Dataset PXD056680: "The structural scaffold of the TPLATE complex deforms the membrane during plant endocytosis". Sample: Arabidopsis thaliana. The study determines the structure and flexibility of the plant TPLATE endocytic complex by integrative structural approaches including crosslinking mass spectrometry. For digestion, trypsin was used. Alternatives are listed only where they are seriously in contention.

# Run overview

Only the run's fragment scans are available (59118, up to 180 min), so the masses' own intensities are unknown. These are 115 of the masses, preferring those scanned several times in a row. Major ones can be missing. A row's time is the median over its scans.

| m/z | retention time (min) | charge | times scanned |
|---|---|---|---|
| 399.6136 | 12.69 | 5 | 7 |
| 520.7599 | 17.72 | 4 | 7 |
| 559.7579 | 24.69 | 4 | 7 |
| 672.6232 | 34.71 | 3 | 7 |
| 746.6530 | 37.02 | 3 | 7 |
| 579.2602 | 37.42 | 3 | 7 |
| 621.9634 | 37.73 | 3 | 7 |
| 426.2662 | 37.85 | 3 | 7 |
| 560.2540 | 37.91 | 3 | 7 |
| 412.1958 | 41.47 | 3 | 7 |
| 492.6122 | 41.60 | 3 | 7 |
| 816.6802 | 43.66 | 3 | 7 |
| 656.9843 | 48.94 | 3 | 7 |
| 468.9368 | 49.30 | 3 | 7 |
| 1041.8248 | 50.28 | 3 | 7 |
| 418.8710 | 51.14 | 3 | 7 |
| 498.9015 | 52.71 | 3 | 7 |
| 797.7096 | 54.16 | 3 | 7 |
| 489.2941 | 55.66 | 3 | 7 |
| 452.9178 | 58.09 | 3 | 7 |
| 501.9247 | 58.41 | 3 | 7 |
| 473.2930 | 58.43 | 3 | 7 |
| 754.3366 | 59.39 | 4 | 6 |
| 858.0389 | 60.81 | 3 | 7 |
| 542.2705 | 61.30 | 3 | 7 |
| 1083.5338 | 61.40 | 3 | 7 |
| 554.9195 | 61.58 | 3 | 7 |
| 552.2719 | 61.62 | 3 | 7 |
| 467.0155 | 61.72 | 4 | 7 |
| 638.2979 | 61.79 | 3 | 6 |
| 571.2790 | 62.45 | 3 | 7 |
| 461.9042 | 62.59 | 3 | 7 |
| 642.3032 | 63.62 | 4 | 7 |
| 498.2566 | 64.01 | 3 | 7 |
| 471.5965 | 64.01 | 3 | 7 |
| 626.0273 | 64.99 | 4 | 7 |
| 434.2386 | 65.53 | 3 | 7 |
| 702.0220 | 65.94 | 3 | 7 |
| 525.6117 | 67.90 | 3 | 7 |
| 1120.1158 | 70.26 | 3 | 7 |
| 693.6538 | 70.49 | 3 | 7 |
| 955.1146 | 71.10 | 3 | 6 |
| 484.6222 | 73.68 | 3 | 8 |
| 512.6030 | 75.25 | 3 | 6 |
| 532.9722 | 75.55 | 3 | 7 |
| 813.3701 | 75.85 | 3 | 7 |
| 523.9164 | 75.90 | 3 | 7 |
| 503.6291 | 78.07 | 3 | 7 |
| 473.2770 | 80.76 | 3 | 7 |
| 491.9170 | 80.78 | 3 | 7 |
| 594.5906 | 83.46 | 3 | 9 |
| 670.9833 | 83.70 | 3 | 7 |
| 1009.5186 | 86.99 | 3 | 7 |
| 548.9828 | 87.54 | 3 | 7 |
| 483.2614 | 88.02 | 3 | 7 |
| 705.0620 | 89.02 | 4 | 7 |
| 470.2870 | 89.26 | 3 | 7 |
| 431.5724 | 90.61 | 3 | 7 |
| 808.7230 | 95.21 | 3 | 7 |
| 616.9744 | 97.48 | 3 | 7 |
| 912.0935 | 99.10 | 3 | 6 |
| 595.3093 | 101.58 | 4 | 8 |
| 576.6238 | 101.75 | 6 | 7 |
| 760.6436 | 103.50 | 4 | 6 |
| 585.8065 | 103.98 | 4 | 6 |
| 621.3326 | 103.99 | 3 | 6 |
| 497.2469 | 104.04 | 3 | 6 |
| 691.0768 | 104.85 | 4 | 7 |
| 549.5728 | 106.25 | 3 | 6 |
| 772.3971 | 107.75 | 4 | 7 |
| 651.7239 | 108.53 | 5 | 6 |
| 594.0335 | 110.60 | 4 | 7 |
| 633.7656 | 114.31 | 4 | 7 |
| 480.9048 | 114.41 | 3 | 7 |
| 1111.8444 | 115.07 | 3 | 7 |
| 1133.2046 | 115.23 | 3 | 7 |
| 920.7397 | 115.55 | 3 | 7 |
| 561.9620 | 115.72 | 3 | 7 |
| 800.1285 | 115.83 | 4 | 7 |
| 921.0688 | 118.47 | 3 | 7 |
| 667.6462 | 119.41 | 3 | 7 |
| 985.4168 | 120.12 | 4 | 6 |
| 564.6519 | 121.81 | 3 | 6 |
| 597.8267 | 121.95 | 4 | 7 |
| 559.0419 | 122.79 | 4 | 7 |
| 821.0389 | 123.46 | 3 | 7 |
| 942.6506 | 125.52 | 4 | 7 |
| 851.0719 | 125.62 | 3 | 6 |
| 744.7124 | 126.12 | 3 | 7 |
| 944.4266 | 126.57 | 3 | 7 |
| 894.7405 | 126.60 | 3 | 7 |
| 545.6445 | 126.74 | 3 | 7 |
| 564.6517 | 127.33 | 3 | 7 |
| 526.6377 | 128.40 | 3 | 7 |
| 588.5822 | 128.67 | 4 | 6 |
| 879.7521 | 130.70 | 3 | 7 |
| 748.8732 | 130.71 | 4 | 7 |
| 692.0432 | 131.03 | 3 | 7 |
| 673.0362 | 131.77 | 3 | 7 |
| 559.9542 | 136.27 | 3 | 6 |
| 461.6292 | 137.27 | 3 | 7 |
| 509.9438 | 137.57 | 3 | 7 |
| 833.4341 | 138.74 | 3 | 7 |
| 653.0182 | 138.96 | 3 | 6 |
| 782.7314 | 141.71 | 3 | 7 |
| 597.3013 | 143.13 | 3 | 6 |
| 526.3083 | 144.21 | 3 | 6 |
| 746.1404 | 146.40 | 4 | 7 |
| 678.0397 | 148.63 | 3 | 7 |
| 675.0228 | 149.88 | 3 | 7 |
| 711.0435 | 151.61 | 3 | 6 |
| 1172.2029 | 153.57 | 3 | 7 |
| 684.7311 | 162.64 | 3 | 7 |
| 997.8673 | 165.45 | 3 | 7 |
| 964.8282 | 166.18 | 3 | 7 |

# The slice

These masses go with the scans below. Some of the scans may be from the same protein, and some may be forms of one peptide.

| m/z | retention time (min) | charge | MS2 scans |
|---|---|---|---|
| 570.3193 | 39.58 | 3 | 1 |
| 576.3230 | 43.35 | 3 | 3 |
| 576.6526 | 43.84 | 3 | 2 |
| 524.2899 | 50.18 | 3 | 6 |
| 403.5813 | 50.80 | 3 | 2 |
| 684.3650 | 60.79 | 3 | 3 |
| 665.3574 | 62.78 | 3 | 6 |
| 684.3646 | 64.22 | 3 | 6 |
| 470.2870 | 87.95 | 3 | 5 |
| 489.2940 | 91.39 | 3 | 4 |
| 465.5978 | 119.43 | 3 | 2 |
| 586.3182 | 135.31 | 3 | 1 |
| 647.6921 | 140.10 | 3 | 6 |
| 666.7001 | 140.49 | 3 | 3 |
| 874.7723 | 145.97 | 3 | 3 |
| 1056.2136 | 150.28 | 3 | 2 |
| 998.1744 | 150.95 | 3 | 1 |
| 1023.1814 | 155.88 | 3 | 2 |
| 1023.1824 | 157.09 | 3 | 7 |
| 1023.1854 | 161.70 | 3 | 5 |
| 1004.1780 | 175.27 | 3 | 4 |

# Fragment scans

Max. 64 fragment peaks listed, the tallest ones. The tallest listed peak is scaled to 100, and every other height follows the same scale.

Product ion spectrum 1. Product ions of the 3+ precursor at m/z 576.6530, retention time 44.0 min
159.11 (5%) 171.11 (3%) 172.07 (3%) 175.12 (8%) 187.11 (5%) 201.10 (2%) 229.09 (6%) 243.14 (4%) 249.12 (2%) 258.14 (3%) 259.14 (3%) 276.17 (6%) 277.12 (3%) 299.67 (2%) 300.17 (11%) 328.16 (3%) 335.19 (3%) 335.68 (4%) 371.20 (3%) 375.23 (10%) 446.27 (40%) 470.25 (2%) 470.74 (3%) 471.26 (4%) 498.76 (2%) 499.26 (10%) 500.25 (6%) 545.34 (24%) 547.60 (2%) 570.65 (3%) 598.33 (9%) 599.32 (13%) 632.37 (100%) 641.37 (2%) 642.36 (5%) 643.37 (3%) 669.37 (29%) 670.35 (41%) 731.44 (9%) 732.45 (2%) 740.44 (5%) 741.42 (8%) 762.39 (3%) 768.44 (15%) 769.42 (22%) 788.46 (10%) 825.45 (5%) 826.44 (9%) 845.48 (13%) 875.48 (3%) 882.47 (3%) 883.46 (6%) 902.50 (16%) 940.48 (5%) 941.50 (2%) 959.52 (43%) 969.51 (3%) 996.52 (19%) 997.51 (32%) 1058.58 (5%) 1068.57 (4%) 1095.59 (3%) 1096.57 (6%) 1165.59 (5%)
Interpreted peaks:
y6	632.37
y11	959.52
b6	670.35
y4	446.27
b11	997.51
y5	545.34
b7	769.42
y10	902.50
y9	845.48
b5	599.32
b11 2+	499.26
y8	788.46
y3	375.23
b8	826.44
y7	731.44
y1	175.12
a7	741.42
b9	883.46
b12	1096.57
b4	500.25
y2	276.17
int GGGG	229.09
int VS-CO	159.11
int VS	187.11
b10	940.48
y12	1058.58
b13-H2O	1165.59
a6	642.36
y11-H2O 2+	471.26
b6 2+	335.68
b10 2+	470.74
b3	371.20
parent-H2O 3+	570.65
int SVA	258.14
int GGG	172.07
y2-NH3	259.14
int VA	171.11
a11	969.51
y11-H2O	941.50
Likeliest peptide: RVN(+0.98)EVAVGGGGVSVAVTR
Probability correct: 0.98
Source protein: Transducin/WD40 repeat-like superfamily protein (TWD40-2, F4KIH8)

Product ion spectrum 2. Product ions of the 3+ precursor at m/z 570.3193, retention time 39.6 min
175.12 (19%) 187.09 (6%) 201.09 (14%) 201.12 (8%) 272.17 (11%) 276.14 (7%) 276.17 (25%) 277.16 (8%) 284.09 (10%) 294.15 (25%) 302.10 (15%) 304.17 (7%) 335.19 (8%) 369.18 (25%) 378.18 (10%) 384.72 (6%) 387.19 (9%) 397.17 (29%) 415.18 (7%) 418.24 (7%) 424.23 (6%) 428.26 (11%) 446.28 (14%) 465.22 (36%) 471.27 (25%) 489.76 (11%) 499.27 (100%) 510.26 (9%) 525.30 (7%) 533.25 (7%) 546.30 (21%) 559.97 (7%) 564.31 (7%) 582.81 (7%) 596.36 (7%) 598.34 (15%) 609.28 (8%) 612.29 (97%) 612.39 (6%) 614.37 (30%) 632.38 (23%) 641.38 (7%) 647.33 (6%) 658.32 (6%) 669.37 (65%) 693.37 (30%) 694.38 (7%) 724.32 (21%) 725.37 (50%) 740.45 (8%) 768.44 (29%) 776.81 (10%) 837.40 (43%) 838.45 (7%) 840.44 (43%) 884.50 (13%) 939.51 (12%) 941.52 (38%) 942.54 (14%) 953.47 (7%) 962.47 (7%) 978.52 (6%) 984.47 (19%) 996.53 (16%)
Relative to scan 1, the neutral mass is about 19.00 Da lighter. Shared peaks include that scan's y1, y2 and y4.
Interpreted peaks:
b4	499.27
b6	669.37
y11	941.52
y6	614.37
b7	768.44
y11 2+	471.27
y2	276.17
y1	175.12
b11	996.53
b5	598.34
y4	446.28
y10	884.50
b10	939.51
y4-H2O	428.26
b11-H2O 2+	489.76
a7	740.45
b6 2+	335.19
parent-H2O 3+	564.31
y6-H2O	596.36
b13 2+	582.81
a6	641.38
b7 2+	384.72
b11-H2O	978.52
Likeliest peptide: RVNEVAVGGGGVS(-18.01)VAVTR
Probability correct: 0.80
Next best: none of these (0.20)
Source protein: Transducin/WD40 repeat-like superfamily protein (TWD40-2, F4KIH8), if the peptide is right

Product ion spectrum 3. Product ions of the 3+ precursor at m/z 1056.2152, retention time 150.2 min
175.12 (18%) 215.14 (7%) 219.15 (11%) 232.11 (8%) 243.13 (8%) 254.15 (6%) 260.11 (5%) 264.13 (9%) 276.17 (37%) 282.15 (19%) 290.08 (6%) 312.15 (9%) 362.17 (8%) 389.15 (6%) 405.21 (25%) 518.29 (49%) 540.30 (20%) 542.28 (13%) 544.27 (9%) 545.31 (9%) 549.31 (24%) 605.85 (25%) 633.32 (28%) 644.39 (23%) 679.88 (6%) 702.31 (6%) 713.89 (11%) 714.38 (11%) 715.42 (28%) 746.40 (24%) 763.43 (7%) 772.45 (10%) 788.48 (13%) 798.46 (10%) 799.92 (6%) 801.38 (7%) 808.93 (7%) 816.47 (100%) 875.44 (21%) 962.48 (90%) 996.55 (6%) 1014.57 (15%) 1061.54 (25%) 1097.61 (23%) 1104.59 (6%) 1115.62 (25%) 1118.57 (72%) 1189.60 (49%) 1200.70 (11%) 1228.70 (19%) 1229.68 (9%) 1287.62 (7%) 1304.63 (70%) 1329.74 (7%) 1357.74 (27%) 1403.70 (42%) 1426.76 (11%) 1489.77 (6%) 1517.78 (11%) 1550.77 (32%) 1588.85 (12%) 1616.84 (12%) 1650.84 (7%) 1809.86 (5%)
Interpreted peaks:
b7	816.47
y8	962.48
y10	1118.57
y12	1304.63
y11	1189.60
y4	518.29
y13	1403.70
y2	276.17
y14	1550.77
b6	715.42
y5	633.32
b12	1357.74
b10	1115.62
y3	405.21
b11-H2O 2+	605.85
y9	1061.54
b10-H2O 2+	549.31
y6	746.40
b5	644.39
b10-H2O	1097.61
y7	875.44
b11	1228.70
y1	175.12
b9	1014.57
int PTTIE	542.28
a7	788.48
a14	1588.85
b14	1616.84
a11	1200.70
b13	1517.78
b7-H2O	798.46
b4	545.31
int FVD	362.17
int C(+57.02)V-CO	232.11
int IE	243.13
a12	1329.74
b14 2+	808.93
int TI	215.14
int PTTIEC(+57.02)	702.31
int EC(+57.02)V	389.15
a13	1489.77
int EC(+57.02)	290.08
b14-H2O 2+	799.92
b9-H2O	996.55
y16	1809.86
int C(+57.02)V	260.11
Likeliest peptide: RQLFVATPTTIEC(+57.02)VFVDAGVSEIDIETR
Probability correct: 0.90
Source protein: Transducin/WD40 repeat-like superfamily protein (TWD40-2, F4KIH8)

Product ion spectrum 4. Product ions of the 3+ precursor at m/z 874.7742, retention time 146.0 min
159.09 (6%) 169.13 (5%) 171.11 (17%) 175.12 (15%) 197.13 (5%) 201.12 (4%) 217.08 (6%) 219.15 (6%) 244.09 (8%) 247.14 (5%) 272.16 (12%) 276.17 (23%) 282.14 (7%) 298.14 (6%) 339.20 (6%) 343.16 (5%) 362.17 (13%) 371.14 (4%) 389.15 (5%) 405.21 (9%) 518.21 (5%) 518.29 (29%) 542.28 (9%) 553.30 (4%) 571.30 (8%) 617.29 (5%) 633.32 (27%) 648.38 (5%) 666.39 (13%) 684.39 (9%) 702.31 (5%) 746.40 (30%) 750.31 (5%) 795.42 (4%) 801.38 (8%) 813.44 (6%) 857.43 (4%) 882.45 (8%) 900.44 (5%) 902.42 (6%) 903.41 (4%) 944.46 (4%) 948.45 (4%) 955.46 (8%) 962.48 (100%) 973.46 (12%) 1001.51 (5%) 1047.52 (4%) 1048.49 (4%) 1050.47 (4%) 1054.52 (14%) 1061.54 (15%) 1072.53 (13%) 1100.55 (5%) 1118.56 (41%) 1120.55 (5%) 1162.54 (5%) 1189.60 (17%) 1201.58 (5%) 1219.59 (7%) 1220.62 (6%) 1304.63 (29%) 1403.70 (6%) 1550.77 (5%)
Compared with scan 3, this peptide measures about 544.32 Da lighter. Shared peaks include that scan's y6, y8, y9, y10, y11, y12, y13 and y14. Shifted by that mass: scan 3's b10 to 571.30 (b6 here), b11 to 684.39 (b7 here), b12 to 813.44 (b8 here), b13 to 973.46 (b9 here), b14 to 1072.53 (b10 here).
Interpreted peaks:
y8	962.48
y10	1118.56
y6	746.40
y12	1304.63
y4	518.29
y5	633.32
y2	276.17
y11	1189.60
b2	171.11
y9	1061.54
y1	175.12
b10-H2O	1054.52
b10	1072.53
int FVD	362.17
b7-H2O	666.39
b9	973.46
b3	272.16
b7	684.39
y3	405.21
int PTTIE	542.28
b6	571.30
int DAG	244.09
b9-H2O	955.46
b11	1219.59
b8	813.44
y13	1403.70
int VF-CO	219.15
int SE	217.08
int VF	247.14
y10-H2O	1100.55
int VDAG	343.16
int PTTIEC(+57.02)	702.31
y14	1550.77
b11-H2O	1201.58
int EC(+57.02)V	389.15
b8-H2O	795.42
int EC(+57.02)V-H2O	371.14
y7-H2O	857.43
b6-H2O	553.30
y8-H2O	944.46
Likeliest peptide: VATPTTIEC(+57.02)VFVDAGVSEIDIETR
Probability correct: 0.99
Source protein: Transducin/WD40 repeat-like superfamily protein (TWD40-2, F4KIH8)

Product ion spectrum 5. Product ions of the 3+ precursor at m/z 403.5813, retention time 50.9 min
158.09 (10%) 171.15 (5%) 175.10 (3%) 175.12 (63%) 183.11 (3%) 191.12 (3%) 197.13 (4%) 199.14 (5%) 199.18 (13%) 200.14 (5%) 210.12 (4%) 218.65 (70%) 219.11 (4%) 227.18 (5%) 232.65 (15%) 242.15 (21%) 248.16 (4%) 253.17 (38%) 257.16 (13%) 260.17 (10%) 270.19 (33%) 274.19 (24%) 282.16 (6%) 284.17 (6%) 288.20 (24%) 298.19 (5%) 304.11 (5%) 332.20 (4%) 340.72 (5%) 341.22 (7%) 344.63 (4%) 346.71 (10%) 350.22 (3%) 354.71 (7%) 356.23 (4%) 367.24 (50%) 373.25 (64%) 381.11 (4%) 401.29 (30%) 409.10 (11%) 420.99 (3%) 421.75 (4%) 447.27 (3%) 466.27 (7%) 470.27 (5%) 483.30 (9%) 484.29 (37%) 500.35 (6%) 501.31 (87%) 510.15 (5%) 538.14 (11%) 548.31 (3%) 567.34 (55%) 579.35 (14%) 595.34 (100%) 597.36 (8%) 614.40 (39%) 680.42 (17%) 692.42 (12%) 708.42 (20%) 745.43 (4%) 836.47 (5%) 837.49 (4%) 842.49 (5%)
Interpreted peaks:
b5	595.34
y4	501.31
y3	373.25
y1	175.12
a5	567.34
b3	367.24
y5	614.40
b2-NH3	253.17
y4-NH3	484.29
b2	270.19
y2	274.19
b6	708.42
a6	680.42
b4 2+	232.65
y2-NH3	257.16
y1-NH3	158.09
y4-H2O	483.30
b6 2+	354.71
int LQV	341.22
int VV-CO	171.15
y8 2+	470.27
y7	842.49
int VV	199.14
y6	745.43
y7 2+	421.75
y3-NH3	356.23
b3-NH3	350.22
b4-NH3	447.27
Likeliest peptide: LRPPMLQVVR
Probability correct: 0.99
Source protein: Transducin/WD40 repeat-like superfamily protein (TWD40-2, F4KIH8)

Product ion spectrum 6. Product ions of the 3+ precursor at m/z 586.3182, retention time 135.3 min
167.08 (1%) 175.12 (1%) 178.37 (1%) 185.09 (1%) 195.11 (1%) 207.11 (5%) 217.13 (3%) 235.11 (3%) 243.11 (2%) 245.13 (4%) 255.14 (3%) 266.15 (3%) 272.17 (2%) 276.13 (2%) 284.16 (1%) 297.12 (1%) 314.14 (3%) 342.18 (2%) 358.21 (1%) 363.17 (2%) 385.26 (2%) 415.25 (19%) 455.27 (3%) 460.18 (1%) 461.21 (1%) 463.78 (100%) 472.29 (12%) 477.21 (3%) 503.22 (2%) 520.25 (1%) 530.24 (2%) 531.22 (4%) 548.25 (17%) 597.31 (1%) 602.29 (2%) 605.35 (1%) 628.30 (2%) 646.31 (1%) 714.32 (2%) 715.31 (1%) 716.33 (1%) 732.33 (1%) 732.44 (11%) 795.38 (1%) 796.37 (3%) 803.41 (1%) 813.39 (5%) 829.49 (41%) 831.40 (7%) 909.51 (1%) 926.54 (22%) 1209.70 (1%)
Interpreted peaks:
y8 2+	463.78
y7	829.49
y8	926.54
y7 2+	415.25
b5	548.25
y4	472.29
y6	732.44
b8	831.40
a2	207.11
b8-H2O	813.39
b5-NH3	531.22
int PF	245.13
int PF-CO	217.13
y2-NH3	255.14
b4	477.21
int PSV-H2O	266.15
int PPFL	455.27
b2	235.11
int QNA	314.14
b5-H2O	530.24
b7-H2O	714.32
y2	272.17
int QN	243.11
y3	385.26
int PPF	342.18
b3	363.17
int FQ	276.13
int PS-H2O	167.08
y1	175.12
b4-NH3	460.18
int FQNA	461.21
y11	1209.70
y11 2+	605.35
y6-NH3 2+	358.21
int PSV	284.16
int PS	185.09
b7	732.33
a5	520.25
int PP	195.11
b7-NH3	715.31
Likeliest peptide: SFQNAPSVPPFLSLPR
Probability correct: 0.99
Source protein: Transducin/WD40 repeat-like superfamily protein (TWD40-2, F4KIH8)

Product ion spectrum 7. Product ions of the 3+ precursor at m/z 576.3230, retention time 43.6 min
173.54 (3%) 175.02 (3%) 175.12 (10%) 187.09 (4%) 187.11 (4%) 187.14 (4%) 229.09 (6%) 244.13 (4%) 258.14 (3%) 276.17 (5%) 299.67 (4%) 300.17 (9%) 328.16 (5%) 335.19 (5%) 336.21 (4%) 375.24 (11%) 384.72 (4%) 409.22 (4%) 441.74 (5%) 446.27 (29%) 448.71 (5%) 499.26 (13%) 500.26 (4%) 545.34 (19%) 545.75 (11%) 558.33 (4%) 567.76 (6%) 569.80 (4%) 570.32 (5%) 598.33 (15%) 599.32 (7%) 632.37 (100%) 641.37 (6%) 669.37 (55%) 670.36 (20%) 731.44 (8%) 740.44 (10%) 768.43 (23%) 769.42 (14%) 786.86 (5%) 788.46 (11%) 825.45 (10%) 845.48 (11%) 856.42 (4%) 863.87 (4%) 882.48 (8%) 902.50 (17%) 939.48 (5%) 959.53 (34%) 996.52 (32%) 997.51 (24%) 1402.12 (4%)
Against scan 1, the neutral mass is about 0.99 Da lighter. Shared peaks include that scan's y4, y5, y6, y7, y8, y9, y10 and y11. Moved by the same mass, divided by the ion's charge: scan 1's b4 to 499.26, b5 to 598.33, b6 to 669.37, b6 2+ to 335.19, b7 to 768.43.
Interpreted peaks:
y6	632.37
b6	669.37
y11	959.53
b11	996.52
y4	446.27
b7	768.43
y15-H2O 2+	670.36
y5	545.34
y10	902.50
b5	598.33
b4	499.26
y8	788.46
y9	845.48
y3	375.24
b8	825.45
a7	740.44
y1	175.12
b9	882.48
y7	731.44
a6	641.37
int GGGG	229.09
parent-H2O 3+	570.32
b9 2+	441.74
b10	939.48
b6 2+	335.19
y2	276.17
int VS	187.11
b7 2+	384.72
int GVS	244.13
b5 2+	299.67
Likeliest peptide: RVNEVAVGGGGVSVAVTR
Probability correct: 0.99
Source protein: Transducin/WD40 repeat-like superfamily protein (TWD40-2, F4KIH8)

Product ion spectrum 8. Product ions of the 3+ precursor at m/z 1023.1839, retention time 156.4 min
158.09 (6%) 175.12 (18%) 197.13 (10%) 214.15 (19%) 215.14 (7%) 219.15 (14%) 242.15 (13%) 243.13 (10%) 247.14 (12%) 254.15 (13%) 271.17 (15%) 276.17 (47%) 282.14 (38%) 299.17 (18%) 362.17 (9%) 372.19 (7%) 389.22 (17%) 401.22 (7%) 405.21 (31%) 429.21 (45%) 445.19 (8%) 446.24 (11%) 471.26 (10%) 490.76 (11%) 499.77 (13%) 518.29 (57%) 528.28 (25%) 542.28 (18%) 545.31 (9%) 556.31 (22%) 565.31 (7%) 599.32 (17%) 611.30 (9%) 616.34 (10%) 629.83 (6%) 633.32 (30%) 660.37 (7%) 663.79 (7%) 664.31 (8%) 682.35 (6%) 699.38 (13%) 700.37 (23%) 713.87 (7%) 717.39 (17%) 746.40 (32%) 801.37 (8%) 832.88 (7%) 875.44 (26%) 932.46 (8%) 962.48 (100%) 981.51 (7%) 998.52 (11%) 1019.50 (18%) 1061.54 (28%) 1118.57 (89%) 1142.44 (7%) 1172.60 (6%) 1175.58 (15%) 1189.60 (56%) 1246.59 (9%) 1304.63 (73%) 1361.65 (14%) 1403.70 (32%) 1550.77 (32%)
Interpreted peaks:
y8	962.48
y10	1118.57
y12	1304.63
y4	518.29
y11	1189.60
y2	276.17
b3-NH3	429.21
b2-NH3	282.14
y14	1550.77
y13	1403.70
y6	746.40
y3	405.21
y5	633.32
y9	1061.54
y7	875.44
b4-NH3	528.28
b6-NH3	700.37
y1	175.12
int PTTIE	542.28
b2	299.17
b5-NH3	599.32
b6	717.39
a2	271.17
int FV-CO	219.15
b6-H2O	699.38
int FV	247.14
b3	446.24
b9-H2O	998.52
int TI-H2O	197.13
b5	616.34
int IE	243.13
int FVD	362.17
b4	545.31
int SEID	445.19
int TI	215.14
a1	158.09
Likeliest peptide: (+57.02)-QLFVATPTTIEC(+57.02)VFVDAGVSEIDIETR
Probability correct: 0.25
Next best: none of these (0.75)
Source protein: Transducin/WD40 repeat-like superfamily protein (TWD40-2, F4KIH8), if the peptide is right

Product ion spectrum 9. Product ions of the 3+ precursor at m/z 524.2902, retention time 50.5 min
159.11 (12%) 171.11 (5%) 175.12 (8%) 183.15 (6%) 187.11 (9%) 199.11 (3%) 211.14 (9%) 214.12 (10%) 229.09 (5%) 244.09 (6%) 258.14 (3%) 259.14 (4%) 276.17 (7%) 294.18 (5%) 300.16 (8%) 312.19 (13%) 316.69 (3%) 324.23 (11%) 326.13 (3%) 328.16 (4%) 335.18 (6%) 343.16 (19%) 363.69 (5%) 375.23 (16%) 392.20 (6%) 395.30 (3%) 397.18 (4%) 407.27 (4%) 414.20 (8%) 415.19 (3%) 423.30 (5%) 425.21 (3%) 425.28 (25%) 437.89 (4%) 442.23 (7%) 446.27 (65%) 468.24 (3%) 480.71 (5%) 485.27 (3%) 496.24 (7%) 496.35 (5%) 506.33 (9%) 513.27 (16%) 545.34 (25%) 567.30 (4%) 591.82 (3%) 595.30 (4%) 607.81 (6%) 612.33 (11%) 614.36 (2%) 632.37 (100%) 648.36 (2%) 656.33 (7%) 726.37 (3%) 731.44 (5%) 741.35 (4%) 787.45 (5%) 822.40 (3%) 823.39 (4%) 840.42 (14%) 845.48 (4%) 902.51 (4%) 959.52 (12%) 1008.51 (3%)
Compared with scan 7, this peptide measures about 156.10 Da lighter. Shared peaks include that scan's y3, y4, y5, y6, y7, y9, y10 and y11. Moved by the same mass: that scan's b4 to 343.16 (b3 here), b5 to 442.23 (b4 here), b6 to 513.27 (b5 here), b7 to 612.33 (b6 here), b9 to 726.37 (b8 here).
Interpreted peaks:
y6	632.37
y4	446.27
y5	545.34
b3	343.16
y3	375.23
b5	513.27
b10	840.42
int VS-CO	159.11
y11	959.52
b6	612.33
b2	214.12
int VS	187.11
int NEVA	414.20
y1	175.12
y2	276.17
b4	442.23
b5-NH3	496.24
int NE	244.09
int VA	171.11
y7	731.44
int GGGG	229.09
y10	902.51
b10-NH3	823.39
y9	845.48
y2-NH3	259.14
b6-NH3	595.30
b3-NH3	326.13
b12-H2O	1008.51
a5	485.27
b10-H2O	822.40
b4-NH3	425.21
b8	726.37
int SVA	258.14
y6 2+	316.69
y6-H2O	614.36
Likeliest peptide: VNEVAVGGGGVSVAVTR
Probability correct: 0.99
Source protein: Transducin/WD40 repeat-like superfamily protein (TWD40-2, F4KIH8)

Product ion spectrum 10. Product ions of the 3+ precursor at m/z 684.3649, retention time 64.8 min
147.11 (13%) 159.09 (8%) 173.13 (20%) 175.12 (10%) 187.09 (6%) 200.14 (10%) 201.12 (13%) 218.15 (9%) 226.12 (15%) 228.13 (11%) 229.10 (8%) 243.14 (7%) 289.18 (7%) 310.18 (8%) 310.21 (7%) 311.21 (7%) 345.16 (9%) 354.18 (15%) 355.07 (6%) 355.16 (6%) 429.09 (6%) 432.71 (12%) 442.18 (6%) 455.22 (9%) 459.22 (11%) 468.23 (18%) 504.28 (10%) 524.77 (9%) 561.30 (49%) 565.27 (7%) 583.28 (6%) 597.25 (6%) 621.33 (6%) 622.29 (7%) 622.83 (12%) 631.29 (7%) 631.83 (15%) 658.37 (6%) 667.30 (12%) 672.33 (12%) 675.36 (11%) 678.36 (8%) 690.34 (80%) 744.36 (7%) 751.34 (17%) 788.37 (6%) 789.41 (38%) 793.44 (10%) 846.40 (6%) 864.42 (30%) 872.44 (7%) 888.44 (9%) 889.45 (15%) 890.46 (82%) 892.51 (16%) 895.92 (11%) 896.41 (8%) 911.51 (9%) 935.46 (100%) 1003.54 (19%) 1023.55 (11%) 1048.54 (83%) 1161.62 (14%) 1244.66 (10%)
Interpreted peaks:
b9	935.46
b10	1048.54
y9	890.46
y7	690.34
y6	561.30
y8	789.41
b8	864.42
y10	1003.54
b9 2+	468.23
b7	751.34
b11	1161.62
y2-NH3	201.12
y1	147.11
b12-H2O 2+	622.83
b8 2+	432.71
y7-H2O	672.33
b2	228.13
b9-H2O 2+	459.22
a2	200.14
b12-H2O	1244.66
y5	504.28
y2	218.15
b10 2+	524.77
parent-H2O 3+	678.36
y9-H2O	872.44
b6	622.29
b5	565.27
y3	289.18
b8-H2O	846.40
Likeliest peptide: (+57.02)-AVAEHGELALITVEGSQAAK
Probability correct: 0.50
Next best: AVAEH(+57.02)GELALITVEGSQAAK (0.10); none of these (0.40)
The peaks do not settle the modification site.
Source protein: Transducin/WD40 repeat-like superfamily protein (TWD40-2, F4KIH8), if the peptide is right

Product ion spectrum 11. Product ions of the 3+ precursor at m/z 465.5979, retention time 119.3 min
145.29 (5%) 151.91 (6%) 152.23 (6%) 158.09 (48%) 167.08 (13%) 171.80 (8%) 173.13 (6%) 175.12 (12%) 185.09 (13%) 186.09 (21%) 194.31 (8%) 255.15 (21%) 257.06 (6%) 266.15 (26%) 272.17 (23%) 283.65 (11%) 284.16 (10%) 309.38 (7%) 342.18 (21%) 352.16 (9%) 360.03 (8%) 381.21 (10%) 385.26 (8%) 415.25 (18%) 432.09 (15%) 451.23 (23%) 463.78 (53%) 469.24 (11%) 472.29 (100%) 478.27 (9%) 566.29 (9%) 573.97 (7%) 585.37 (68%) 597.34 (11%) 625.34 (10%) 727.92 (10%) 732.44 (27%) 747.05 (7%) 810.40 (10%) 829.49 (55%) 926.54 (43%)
Against scan 6, the neutral mass is about 362.16 Da lighter. Recurring here: scan 6's y2, y3, y4, y6, y7, y7 2+, y8 and y8 2+. Moved by the same mass: that scan's b5 to 186.09 (b2 here), b8 to 469.24 (b5 here).
Interpreted peaks:
y4	472.29
y5	585.37
y7	829.49
y8 2+	463.78
a2	158.09
y8	926.54
y6	732.44
int PSV-H2O	266.15
b5-H2O	451.23
y2	272.17
b2	186.09
int PPF	342.18
a3	255.15
y7 2+	415.25
int PS-H2O	167.08
int PS	185.09
y1	175.12
b5	469.24
int PSV	284.16
int PSVP	381.21
int PSVPPF	625.34
b4-H2O	352.16
int PSVPP	478.27
b6	566.29
y3	385.26
Likeliest peptide: NAPSVPPFLSLPR
Probability correct: 0.99
Source protein: Transducin/WD40 repeat-like superfamily protein (TWD40-2, F4KIH8)

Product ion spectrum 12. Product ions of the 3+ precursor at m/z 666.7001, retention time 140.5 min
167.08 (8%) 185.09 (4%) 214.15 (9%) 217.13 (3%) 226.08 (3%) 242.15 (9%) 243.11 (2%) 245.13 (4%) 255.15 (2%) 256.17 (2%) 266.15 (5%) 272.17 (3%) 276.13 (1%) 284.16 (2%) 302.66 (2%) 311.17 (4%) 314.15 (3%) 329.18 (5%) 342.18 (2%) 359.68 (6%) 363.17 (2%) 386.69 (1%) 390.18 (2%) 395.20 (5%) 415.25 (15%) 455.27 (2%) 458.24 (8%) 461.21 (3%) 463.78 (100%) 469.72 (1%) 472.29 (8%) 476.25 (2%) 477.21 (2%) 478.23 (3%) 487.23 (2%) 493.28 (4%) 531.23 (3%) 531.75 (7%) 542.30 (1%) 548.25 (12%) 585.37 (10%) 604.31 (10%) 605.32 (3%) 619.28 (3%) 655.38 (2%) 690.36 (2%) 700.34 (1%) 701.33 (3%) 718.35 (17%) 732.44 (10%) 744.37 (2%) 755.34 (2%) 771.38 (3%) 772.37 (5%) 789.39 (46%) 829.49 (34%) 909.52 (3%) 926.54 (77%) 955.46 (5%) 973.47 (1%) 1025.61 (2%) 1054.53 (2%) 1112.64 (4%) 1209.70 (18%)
Against scan 6, this peptide measures about 241.15 Da heavier. Recurring here: scan 6's y2, y4, y6, y7, y7 2+, y8, y8 2+ and y11. Moved by the same mass: scan 6's b2 to 476.25 (b4 here), b3 to 604.31 (b5 here), b4 to 718.35 (b6 here), b5 to 789.39 (b7 here), b7 to 973.47 (b9 here).
Interpreted peaks:
y8 2+	463.78
y8	926.54
b7	789.39
y7	829.49
y11	1209.70
b6	718.35
y7 2+	415.25
b5	604.31
y6	732.44
y5	585.37
a2	214.15
b2	242.15
int PS-H2O	167.08
b4-H2O	458.24
y4	472.29
int PSV-H2O	266.15
b3	329.18
b7-NH3	772.37
b9-H2O	955.46
b3-H2O	311.17
y10	1112.64
int PS	185.09
int PF	245.13
int PF-CO	217.13
b6-NH3	701.33
y8-NH3	909.52
int QNA	314.15
y2	272.17
int FQNA	461.21
b7-H2O	771.38
int PPFL	455.27
int QN	243.11
y9	1025.61
y2-NH3	255.15
int PSV	284.16
int SFQN	477.21
int PPFLSL	655.38
a6	690.36
b10-H2O	1054.53
int PPF	342.18
int SFQ	363.17
b4	476.25
int FQN	390.18
int FQ	276.13
b9	973.47
b6-H2O	700.34
int PPFLS	542.30
Likeliest peptide: (+57.02)-LASFQNAPSVPPFLSLPR
Probability correct: 0.65
Next best: none of these (0.35)
Source protein: Transducin/WD40 repeat-like superfamily protein (TWD40-2, F4KIH8), if the peptide is right

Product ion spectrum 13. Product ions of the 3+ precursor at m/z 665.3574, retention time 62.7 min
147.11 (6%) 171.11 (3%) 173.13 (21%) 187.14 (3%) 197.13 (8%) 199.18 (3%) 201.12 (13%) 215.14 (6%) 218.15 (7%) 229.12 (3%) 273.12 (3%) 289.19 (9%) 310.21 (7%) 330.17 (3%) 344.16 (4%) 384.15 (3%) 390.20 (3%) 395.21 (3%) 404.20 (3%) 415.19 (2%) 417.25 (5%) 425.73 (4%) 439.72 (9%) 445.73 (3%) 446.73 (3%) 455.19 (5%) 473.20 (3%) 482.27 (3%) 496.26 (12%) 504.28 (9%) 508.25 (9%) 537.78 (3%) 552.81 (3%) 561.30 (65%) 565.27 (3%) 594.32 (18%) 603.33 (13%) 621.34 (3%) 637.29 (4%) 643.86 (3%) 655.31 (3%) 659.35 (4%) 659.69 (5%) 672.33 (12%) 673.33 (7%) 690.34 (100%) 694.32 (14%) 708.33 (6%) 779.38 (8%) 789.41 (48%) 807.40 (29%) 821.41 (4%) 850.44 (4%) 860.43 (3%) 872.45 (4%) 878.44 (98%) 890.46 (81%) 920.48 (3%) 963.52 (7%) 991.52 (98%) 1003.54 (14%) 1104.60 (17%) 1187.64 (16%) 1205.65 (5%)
Interpreted peaks:
y7	690.34
b10	991.52
b9	878.44
y9	890.46
y6	561.30
y8	789.41
b8	807.40
b11	1104.60
b12-H2O	1187.64
b7	694.32
y10	1003.54
b12 2+	603.33
y2-NH3	201.12
y7-H2O	672.33
b10 2+	496.26
b9 2+	439.72
b5	508.25
y3	289.19
y5	504.28
int IT-H2O	197.13
y2	218.15
a10	963.52
int IT	215.14
y1	147.11
parent-NH3 3+	659.69
b12	1205.65
y4	417.25
y9-H2O	872.45
a9	850.44
parent-H2O 3+	659.35
int GSQA	344.16
b13-H2O 2+	643.86
b6	565.27
int TVE	330.17
int VE	229.12
b11 2+	552.81
int GSQ	273.12
b2	171.11
y8 2+	395.21
int IT-CO	187.14
b9-H2O	860.43
y9 2+	445.73
b8 2+	404.20
Likeliest peptide: AVAEHGELALITVEGSQAAK
Probability correct: 0.99
Source protein: Transducin/WD40 repeat-like superfamily protein (TWD40-2, F4KIH8)

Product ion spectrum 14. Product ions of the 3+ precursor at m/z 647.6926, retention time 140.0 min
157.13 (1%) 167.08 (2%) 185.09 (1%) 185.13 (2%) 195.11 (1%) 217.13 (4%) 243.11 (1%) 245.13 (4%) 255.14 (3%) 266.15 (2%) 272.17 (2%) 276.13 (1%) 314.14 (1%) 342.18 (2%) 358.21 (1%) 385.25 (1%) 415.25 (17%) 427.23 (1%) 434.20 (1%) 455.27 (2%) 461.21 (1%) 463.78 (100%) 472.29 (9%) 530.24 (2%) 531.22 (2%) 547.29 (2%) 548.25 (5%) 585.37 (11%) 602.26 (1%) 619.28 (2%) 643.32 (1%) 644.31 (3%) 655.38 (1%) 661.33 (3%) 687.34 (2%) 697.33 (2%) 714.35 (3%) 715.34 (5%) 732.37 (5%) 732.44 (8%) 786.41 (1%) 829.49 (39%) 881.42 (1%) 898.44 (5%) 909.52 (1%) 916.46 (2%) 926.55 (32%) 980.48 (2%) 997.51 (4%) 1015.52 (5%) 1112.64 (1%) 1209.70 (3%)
Against scan 6, the neutral mass is about 184.12 Da heavier. The peaks in common include that scan's y3, y4, y6, y7, y7 2+, y8, y8 2+ and y11. Moved by the same mass: scan 6's b3 to 547.29 (b5 here), b4 to 661.33 (b6 here), b5 to 732.37 (b7 here), b7 to 916.46 (b9 here), b8 to 1015.52 (b10 here).
Interpreted peaks:
y8 2+	463.78
y7	829.49
y8	926.55
y7 2+	415.25
y5	585.37
y4	472.29
y6	732.44
b9-H2O	898.44
b7	732.37
b10	1015.52
b7-NH3	715.34
b10-H2O	997.51
int PF	245.13
int PF-CO	217.13
b6	661.33
b6-NH3	644.31
y2-NH3	255.14
b7-H2O	714.35
y11	1209.70
int PS-H2O	167.08
int PPF	342.18
b9	916.46
y4-NH3	455.27
y2	272.17
b5	547.29
b2	185.13
int PS	185.09
y3	385.25
a2	157.13
int PP	195.11
int QNA	314.14
int FQNA	461.21
int FQ	276.13
b6-H2O	643.32
y6-NH3 2+	358.21
int PPFLSL	655.38
int ASFQ	434.20
y8-NH3	909.52
y10	1112.64
int QN	243.11
Likeliest peptide: LASFQNAPSVPPFLSLPR
Probability correct: 0.99
Source protein: Transducin/WD40 repeat-like superfamily protein (TWD40-2, F4KIH8)

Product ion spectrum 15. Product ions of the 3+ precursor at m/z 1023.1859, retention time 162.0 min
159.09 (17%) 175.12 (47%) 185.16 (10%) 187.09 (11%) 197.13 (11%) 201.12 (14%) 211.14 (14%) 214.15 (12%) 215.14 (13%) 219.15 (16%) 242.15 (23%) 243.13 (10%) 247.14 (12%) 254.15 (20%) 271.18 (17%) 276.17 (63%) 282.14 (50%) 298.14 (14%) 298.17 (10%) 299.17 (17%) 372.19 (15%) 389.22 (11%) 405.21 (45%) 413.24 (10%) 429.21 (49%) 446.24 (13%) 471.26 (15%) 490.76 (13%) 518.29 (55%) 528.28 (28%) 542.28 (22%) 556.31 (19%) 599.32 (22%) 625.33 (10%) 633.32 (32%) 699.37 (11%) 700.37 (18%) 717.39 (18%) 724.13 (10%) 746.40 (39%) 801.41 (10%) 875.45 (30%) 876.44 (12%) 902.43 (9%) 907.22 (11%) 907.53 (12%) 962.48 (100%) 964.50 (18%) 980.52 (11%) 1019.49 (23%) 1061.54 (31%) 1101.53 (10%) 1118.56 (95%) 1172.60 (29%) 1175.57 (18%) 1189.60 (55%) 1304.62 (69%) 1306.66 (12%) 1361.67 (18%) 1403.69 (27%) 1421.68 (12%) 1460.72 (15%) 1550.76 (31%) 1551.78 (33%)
Interpreted peaks: no ion series assigned
Likeliest peptide: no reliable match

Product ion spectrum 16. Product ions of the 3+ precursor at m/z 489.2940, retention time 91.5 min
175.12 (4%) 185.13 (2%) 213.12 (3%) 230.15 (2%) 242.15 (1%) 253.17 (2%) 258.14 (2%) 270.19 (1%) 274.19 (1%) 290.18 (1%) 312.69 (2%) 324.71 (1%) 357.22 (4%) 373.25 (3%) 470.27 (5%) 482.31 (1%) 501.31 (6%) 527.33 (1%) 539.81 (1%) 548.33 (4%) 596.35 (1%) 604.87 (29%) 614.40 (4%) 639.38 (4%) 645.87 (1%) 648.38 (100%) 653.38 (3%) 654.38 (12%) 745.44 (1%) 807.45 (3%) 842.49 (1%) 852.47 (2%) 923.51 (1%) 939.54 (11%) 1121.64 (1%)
Relative to scan 5, this peptide measures about 257.14 Da heavier. Shared peaks include scan 5's y1, y2, y3, y4, y5, y6, y7 and y8 2+. Shifted by that mass: scan 5's b2 to 527.33 (b4 here), b5 to 852.47 (b7 here).
Interpreted peaks:
y11 2+	648.38
y10 2+	604.87
y8	939.54
y4	501.31
y8 2+	470.27
int SLR	357.22
y5	614.40
y9 2+	548.33
y11-H2O 2+	639.38
y1	175.12
y3	373.25
a2	230.15
b2	258.14
b5 2+	312.69
b7	852.47
y7	842.49
int LR	270.19
y6	745.44
b4	527.33
y9-NH3 2+	539.81
y10-NH3 2+	596.35
y2	274.19
Likeliest peptide: (+57.02)-ISLRPPMLQVVR
Probability correct: 0.85
Next best: none of these (0.15)
Source protein: Transducin/WD40 repeat-like superfamily protein (TWD40-2, F4KIH8)

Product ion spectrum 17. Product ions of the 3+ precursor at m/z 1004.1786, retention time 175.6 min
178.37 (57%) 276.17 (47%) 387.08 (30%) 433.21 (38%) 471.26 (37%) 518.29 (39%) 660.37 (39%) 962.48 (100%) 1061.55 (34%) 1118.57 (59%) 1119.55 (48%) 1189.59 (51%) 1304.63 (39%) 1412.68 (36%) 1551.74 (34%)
Relative to scan 3, the neutral mass is about 156.11 Da lighter. The peaks in common include scan 3's y2, y4, y8, y9, y10, y11 and y12. Shifted by that mass: scan 3's b7 to 660.37 (b6 here).
Interpreted peaks:
y8	962.48
y10	1118.57
y11	1189.59
y2	276.17
y4	518.29
b6	660.37
y12	1304.63
int FVDA	433.21
b4-NH3	471.26
y9	1061.55
Likeliest peptide: QLFVATPTTIEC(+57.02)VFVDAGVSEIDIETR
Probability correct: 0.90
Source protein: Transducin/WD40 repeat-like superfamily protein (TWD40-2, F4KIH8)

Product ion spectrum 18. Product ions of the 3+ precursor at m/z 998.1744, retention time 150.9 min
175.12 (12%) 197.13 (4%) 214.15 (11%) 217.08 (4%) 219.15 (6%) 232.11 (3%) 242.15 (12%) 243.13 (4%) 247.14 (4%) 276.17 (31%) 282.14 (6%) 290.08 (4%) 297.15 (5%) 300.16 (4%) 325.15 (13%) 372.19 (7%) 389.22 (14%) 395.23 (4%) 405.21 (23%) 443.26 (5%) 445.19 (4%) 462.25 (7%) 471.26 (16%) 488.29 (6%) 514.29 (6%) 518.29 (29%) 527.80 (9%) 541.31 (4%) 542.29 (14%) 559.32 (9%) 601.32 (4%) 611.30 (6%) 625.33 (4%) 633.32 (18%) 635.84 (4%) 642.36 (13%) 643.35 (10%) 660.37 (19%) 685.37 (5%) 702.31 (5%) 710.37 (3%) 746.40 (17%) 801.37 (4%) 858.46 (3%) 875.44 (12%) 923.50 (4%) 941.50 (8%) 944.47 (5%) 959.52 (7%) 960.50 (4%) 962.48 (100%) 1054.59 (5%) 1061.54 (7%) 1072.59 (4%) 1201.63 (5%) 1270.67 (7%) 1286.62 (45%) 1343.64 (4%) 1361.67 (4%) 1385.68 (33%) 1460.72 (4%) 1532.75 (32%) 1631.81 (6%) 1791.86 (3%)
Relative to scan 17, the neutral mass is about 18.01 Da lighter. Shared peaks include that scan's b6, y2, y4, y8 and y9. Shifted by that mass: scan 17's y12 to 1286.62.
Interpreted peaks:
y8	962.48
y12	1286.62
y13	1385.68
y14	1532.75
y2	276.17
y4	518.29
y3	405.21
b6	660.37
y5	633.32
y6	746.40
b4-NH3	471.26
b3	389.22
b6-H2O	642.36
int VD(-18.01)AG	325.15
y7	875.44
y1	175.12
b2	242.15
a2	214.15
b6-NH3	643.35
b5	559.32
b9-H2O	941.50
y9	1061.54
b9	959.52
b3-NH3	372.19
b4	488.29
int FV-CO	219.15
int TPT-H2O	282.14
y15	1631.81
b10-H2O	1054.59
int PTTIEC(+57.02)	702.31
y8-H2O	944.47
b12	1361.67
int SEID	445.19
int EC(+57.02)	290.08
int SE	217.08
int TPT	300.16
b5-H2O	541.31
int IE	243.13
int FV	247.14
y16	1791.86
Likeliest peptide: QLFVATPTTIEC(+57.02)VFVD(-18.01)AGVSEIDIETR
Probability correct: 0.85
Next best: none of these (0.15)
Source protein: Transducin/WD40 repeat-like superfamily protein (TWD40-2, F4KIH8)

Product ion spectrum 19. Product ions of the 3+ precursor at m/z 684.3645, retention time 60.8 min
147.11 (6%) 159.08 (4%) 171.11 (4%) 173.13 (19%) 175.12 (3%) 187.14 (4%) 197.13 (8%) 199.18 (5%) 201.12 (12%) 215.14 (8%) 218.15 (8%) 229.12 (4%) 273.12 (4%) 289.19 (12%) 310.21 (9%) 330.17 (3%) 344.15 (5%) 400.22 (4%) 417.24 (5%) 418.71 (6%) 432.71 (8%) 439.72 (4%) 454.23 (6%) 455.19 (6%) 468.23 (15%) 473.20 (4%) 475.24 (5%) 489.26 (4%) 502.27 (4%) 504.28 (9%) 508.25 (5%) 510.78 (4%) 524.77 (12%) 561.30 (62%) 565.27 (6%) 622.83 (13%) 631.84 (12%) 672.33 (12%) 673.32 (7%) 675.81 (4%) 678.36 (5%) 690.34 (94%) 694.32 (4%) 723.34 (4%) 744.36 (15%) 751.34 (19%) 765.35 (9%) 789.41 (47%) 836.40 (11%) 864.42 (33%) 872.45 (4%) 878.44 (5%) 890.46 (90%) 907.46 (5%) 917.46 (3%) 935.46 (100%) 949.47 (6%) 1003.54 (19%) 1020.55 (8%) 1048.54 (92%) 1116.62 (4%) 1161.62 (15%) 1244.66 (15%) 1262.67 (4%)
Against scan 13, the neutral mass is about 57.02 Da heavier. Shared peaks include scan 13's y3, y4, y5, y6, y7, y8, y9 and y10. Shifted by that mass, divided by the ion's charge: scan 13's b7 to 751.34, b8 to 864.42, b8 2+ to 432.71, b9 to 935.46, b9 2+ to 468.23.
Interpreted peaks:
b9	935.46
y7	690.34
b10	1048.54
y9	890.46
y6	561.30
y8	789.41
b8	864.42
y10	1003.54
b7	751.34
b9 2+	468.23
b11	1161.62
b12-H2O	1244.66
b12-H2O 2+	622.83
b10 2+	524.77
y7-H2O	672.33
y2-NH3	201.12
y3	289.19
b12 2+	631.84
y5	504.28
int IT-H2O	197.13
y2	218.15
b8 2+	432.71
a10	1020.55
int IT	215.14
b6	565.27
y1	147.11
int GSQA	344.15
y4	417.24
parent-H2O 3+	678.36
a9	907.46
b5	508.25
b12	1262.67
int VE	229.12
y9-H2O	872.45
b2	171.11
a7	723.34
y11	1116.62
int GSQ	273.12
y4-NH3	400.22
int IT-CO	187.14
int TVE	330.17
Likeliest peptide: AVAEHGE(+57.02)LALITVEGSQAAK
Probability correct: 0.55
Next best: AVAEH(+57.02)GELALITVEGSQAAK (0.15); none of these (0.30)
The peaks do not settle the modification site.
Source protein: Transducin/WD40 repeat-like superfamily protein (TWD40-2, F4KIH8), if the peptide is right

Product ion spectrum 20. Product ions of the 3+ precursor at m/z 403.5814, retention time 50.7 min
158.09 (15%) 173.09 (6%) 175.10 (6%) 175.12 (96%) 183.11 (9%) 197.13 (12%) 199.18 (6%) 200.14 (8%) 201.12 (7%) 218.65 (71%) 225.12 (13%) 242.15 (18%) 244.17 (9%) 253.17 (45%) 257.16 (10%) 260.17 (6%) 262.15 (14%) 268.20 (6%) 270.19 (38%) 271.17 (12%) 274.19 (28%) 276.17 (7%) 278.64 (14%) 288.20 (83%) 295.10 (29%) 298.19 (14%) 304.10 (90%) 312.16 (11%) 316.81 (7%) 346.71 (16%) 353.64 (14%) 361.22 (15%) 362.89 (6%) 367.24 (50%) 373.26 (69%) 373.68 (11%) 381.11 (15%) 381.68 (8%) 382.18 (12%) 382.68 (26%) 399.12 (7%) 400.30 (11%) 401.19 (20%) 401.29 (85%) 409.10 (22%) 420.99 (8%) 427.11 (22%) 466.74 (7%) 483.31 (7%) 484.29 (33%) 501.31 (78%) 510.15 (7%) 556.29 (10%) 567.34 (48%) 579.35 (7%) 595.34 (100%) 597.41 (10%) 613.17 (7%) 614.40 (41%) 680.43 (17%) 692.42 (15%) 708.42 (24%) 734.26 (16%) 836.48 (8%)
Same precursor as scan 5 and at about the same time. Shared peaks include that scan's b3, b5, b6, y1, y2, y3, y4 and y5.
Interpreted peaks:
b5	595.34
y1	175.12
y4	501.31
y3	373.26
b3	367.24
a5	567.34
b2-NH3	253.17
y5	614.40
b2	270.19
y4-NH3	484.29
y2	274.19
b6	708.42
a6	680.43
y1-NH3	158.09
y2-NH3	257.16
b7	836.48
y4-H2O	483.31
Likeliest peptide: LRPPMLQVVR
Probability correct: 0.99
Source protein: Transducin/WD40 repeat-like superfamily protein (TWD40-2, F4KIH8)

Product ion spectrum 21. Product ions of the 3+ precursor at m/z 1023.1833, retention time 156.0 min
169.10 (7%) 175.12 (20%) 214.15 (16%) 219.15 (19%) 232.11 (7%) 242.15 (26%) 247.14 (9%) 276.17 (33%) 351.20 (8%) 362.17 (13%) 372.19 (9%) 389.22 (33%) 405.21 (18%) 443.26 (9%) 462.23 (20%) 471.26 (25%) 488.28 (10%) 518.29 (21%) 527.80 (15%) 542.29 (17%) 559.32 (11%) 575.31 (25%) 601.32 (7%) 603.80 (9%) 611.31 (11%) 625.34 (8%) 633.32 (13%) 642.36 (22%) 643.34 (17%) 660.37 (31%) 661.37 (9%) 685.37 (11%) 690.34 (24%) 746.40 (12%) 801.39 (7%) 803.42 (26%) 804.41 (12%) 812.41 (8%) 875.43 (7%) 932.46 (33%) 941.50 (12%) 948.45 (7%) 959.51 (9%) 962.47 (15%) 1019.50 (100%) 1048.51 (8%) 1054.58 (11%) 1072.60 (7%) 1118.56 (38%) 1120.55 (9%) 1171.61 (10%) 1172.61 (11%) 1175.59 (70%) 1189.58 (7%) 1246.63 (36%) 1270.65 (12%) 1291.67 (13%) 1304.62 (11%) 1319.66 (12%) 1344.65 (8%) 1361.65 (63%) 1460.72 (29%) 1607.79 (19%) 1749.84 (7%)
Interpreted peaks:
y8	1019.50
y10	1175.59
y9	1118.56
y11	1246.63
y2	276.17
b3	389.22
y7	932.46
b6	660.37
y6	803.42
b2	242.15
b4-NH3	471.26
y5	690.34
b6-H2O	642.36
y4	518.29
y1	175.12
int FV-CO	219.15
y3	405.21
b6-NH3	643.34
a2	214.15
int FVD	362.17
b9-H2O	941.50
b10-H2O	1054.58
b5	559.32
b4	488.28
b9	959.51
b3-NH3	372.19
int FV	247.14
b12-NH3	1344.65
b10	1072.60
Likeliest peptide: QLFVATPTTIEC(+57.02)VFVDAGVSEID(+57.02)IETR
Probability correct: 0.35
Next best: QLFVATPTTIEC(+57.02)VFVDAGVSEIDIE(+57.02)TR (0.25); QLFVATPTTIEC(+57.02)VFVDAGVSE(+57.02)IDIETR (0.10); none of these (0.30)
The peaks do not settle the modification site.
Source protein: Transducin/WD40 repeat-like superfamily protein (TWD40-2, F4KIH8), if the peptide is right

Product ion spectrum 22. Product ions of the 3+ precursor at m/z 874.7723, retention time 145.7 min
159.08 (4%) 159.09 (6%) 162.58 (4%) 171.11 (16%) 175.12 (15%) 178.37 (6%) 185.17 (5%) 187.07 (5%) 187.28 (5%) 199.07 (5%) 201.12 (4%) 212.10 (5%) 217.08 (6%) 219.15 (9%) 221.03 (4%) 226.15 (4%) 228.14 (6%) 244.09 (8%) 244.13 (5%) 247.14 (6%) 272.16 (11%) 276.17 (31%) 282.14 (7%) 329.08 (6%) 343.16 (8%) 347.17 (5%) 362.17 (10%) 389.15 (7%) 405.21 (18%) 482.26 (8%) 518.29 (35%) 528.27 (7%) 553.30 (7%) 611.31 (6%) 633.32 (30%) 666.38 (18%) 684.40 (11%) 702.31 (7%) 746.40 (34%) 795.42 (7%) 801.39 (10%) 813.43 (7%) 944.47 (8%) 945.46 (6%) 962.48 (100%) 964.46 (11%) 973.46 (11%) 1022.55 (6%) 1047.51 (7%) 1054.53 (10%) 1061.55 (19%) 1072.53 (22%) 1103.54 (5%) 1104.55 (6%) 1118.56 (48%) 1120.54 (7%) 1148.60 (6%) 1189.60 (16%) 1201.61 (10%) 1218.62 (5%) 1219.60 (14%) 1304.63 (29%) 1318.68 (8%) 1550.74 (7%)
Same precursor as scan 4 and at about the same time. Recurring here: scan 4's y4, y5, y6, y8, y9, y10, y11 and y12.
Interpreted peaks:
y8	962.48
y10	1118.56
y4	518.29
y6	746.40
y2	276.17
y5	633.32
y12	1304.63
b10	1072.53
y9	1061.55
b7-H2O	666.38
y3	405.21
y11	1189.60
b2	171.11
y1	175.12
b11	1219.60
b9	973.46
b3	272.16
b7	684.40
int FVD	362.17
b10-H2O	1054.53
int VF-CO	219.15
b12	1318.68
y8-H2O	944.47
int VDAG	343.16
int DAG	244.09
int EC(+57.02)V	389.15
int PTTIEC(+57.02)	702.31
b8	813.43
b8-H2O	795.42
int VF	247.14
int SE	217.08
y8-NH3	945.46
int AGV	228.14
int DA	187.07
int GVS	244.13
int SE-H2O	199.07
int DA-CO	159.08
Likeliest peptide: VATPTTIEC(+57.02)VFVDAGVSEIDIETR
Probability correct: 0.99
Source protein: Transducin/WD40 repeat-like superfamily protein (TWD40-2, F4KIH8)

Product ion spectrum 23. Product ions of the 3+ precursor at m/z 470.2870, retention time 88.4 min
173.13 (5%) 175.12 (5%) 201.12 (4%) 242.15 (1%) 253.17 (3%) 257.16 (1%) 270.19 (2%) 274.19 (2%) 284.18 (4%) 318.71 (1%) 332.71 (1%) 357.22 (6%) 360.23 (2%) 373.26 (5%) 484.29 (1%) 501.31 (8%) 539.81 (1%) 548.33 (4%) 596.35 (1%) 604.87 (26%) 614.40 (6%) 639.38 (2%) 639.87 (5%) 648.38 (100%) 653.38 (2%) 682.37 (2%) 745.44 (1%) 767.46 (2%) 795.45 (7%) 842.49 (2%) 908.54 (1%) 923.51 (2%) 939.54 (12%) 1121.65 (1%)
Compared with scan 16, this peptide measures about 57.02 Da lighter. The peaks in common include that scan's y4, y5, y6, y7, y8, y9 2+, y10 2+ and y11 2+. Shifted by that mass, divided by the ion's charge: scan 16's b2 to 201.12, b5 2+ to 284.18, b7 to 795.45.
Interpreted peaks:
y11 2+	648.38
y10 2+	604.87
y8	939.54
y4	501.31
b7	795.45
y5	614.40
int SLR	357.22
a2	173.13
y1	175.12
y3	373.26
y11-NH3 2+	639.87
b5 2+	284.18
b2	201.12
y9 2+	548.33
a7	767.46
y11-H2O 2+	639.38
int LR	270.19
y7	842.49
y2	274.19
b8	908.54
y4-NH3	484.29
b6 2+	332.71
y9-NH3 2+	539.81
y6	745.44
y2-NH3	257.16
y10-NH3 2+	596.35
Likeliest peptide: ISLRPPMLQVVR
Probability correct: 0.99
Source protein: Transducin/WD40 repeat-like superfamily protein (TWD40-2, F4KIH8)

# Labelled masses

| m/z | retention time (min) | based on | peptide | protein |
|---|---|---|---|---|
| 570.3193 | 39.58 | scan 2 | RVNEVAVGGGGVS(-18.01)VAVTR (uncertain) | TWD40-2, if the peptide is right |
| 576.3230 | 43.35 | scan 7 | RVNEVAVGGGGVSVAVTR | TWD40-2 |
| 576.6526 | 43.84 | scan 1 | RVN(+0.98)EVAVGGGGVSVAVTR | TWD40-2 |
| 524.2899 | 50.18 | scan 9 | VNEVAVGGGGVSVAVTR | TWD40-2 |
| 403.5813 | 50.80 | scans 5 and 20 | LRPPMLQVVR | TWD40-2 |
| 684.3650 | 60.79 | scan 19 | AVAEHGE(+57.02)LALITVEGSQAAK (uncertain) | TWD40-2, if the peptide is right |
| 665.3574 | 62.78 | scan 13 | AVAEHGELALITVEGSQAAK | TWD40-2 |
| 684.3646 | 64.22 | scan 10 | (+57.02)-AVAEHGELALITVEGSQAAK (only a guess) | TWD40-2, if the peptide is right |
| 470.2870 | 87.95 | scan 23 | ISLRPPMLQVVR | TWD40-2 |
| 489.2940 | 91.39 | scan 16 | (+57.02)-ISLRPPMLQVVR | TWD40-2 |
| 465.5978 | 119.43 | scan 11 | NAPSVPPFLSLPR | TWD40-2 |
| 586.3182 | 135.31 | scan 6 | SFQNAPSVPPFLSLPR | TWD40-2 |
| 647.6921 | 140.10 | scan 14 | LASFQNAPSVPPFLSLPR | TWD40-2 |
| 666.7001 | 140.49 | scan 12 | (+57.02)-LASFQNAPSVPPFLSLPR (uncertain) | TWD40-2, if the peptide is right |
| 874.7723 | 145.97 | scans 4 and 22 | VATPTTIEC(+57.02)VFVDAGVSEIDIETR | TWD40-2 |
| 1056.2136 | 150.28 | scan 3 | RQLFVATPTTIEC(+57.02)VFVDAGVSEIDIETR | TWD40-2 |
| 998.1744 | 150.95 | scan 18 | QLFVATPTTIEC(+57.02)VFVD(-18.01)AGVSEIDIETR | TWD40-2 |
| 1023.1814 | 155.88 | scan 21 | QLFVATPTTIEC(+57.02)VFVDAGVSEID(+57.02)IETR (only a guess) | TWD40-2, if the peptide is right |
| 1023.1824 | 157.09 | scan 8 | (+57.02)-QLFVATPTTIEC(+57.02)VFVDAGVSEIDIETR (only a guess) | TWD40-2, if the peptide is right |
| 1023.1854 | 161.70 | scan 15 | unlabelled | - |
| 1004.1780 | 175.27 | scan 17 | QLFVATPTTIEC(+57.02)VFVDAGVSEIDIETR | TWD40-2 |

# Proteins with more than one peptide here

- Scans 1, 3, 4, 5, 6, 7, 9, 11, 13, 14, 16, 17, 18, 20, 22 and 23: 11 peptides of Transducin/WD40 repeat-like superfamily protein (TWD40-2, F4KIH8). These scans cover residues 733-760, 775-794, 798-827 and 841-858 of its 1377 residues. Scans 2, 8, 10, 12, 19 and 21 may belong here too.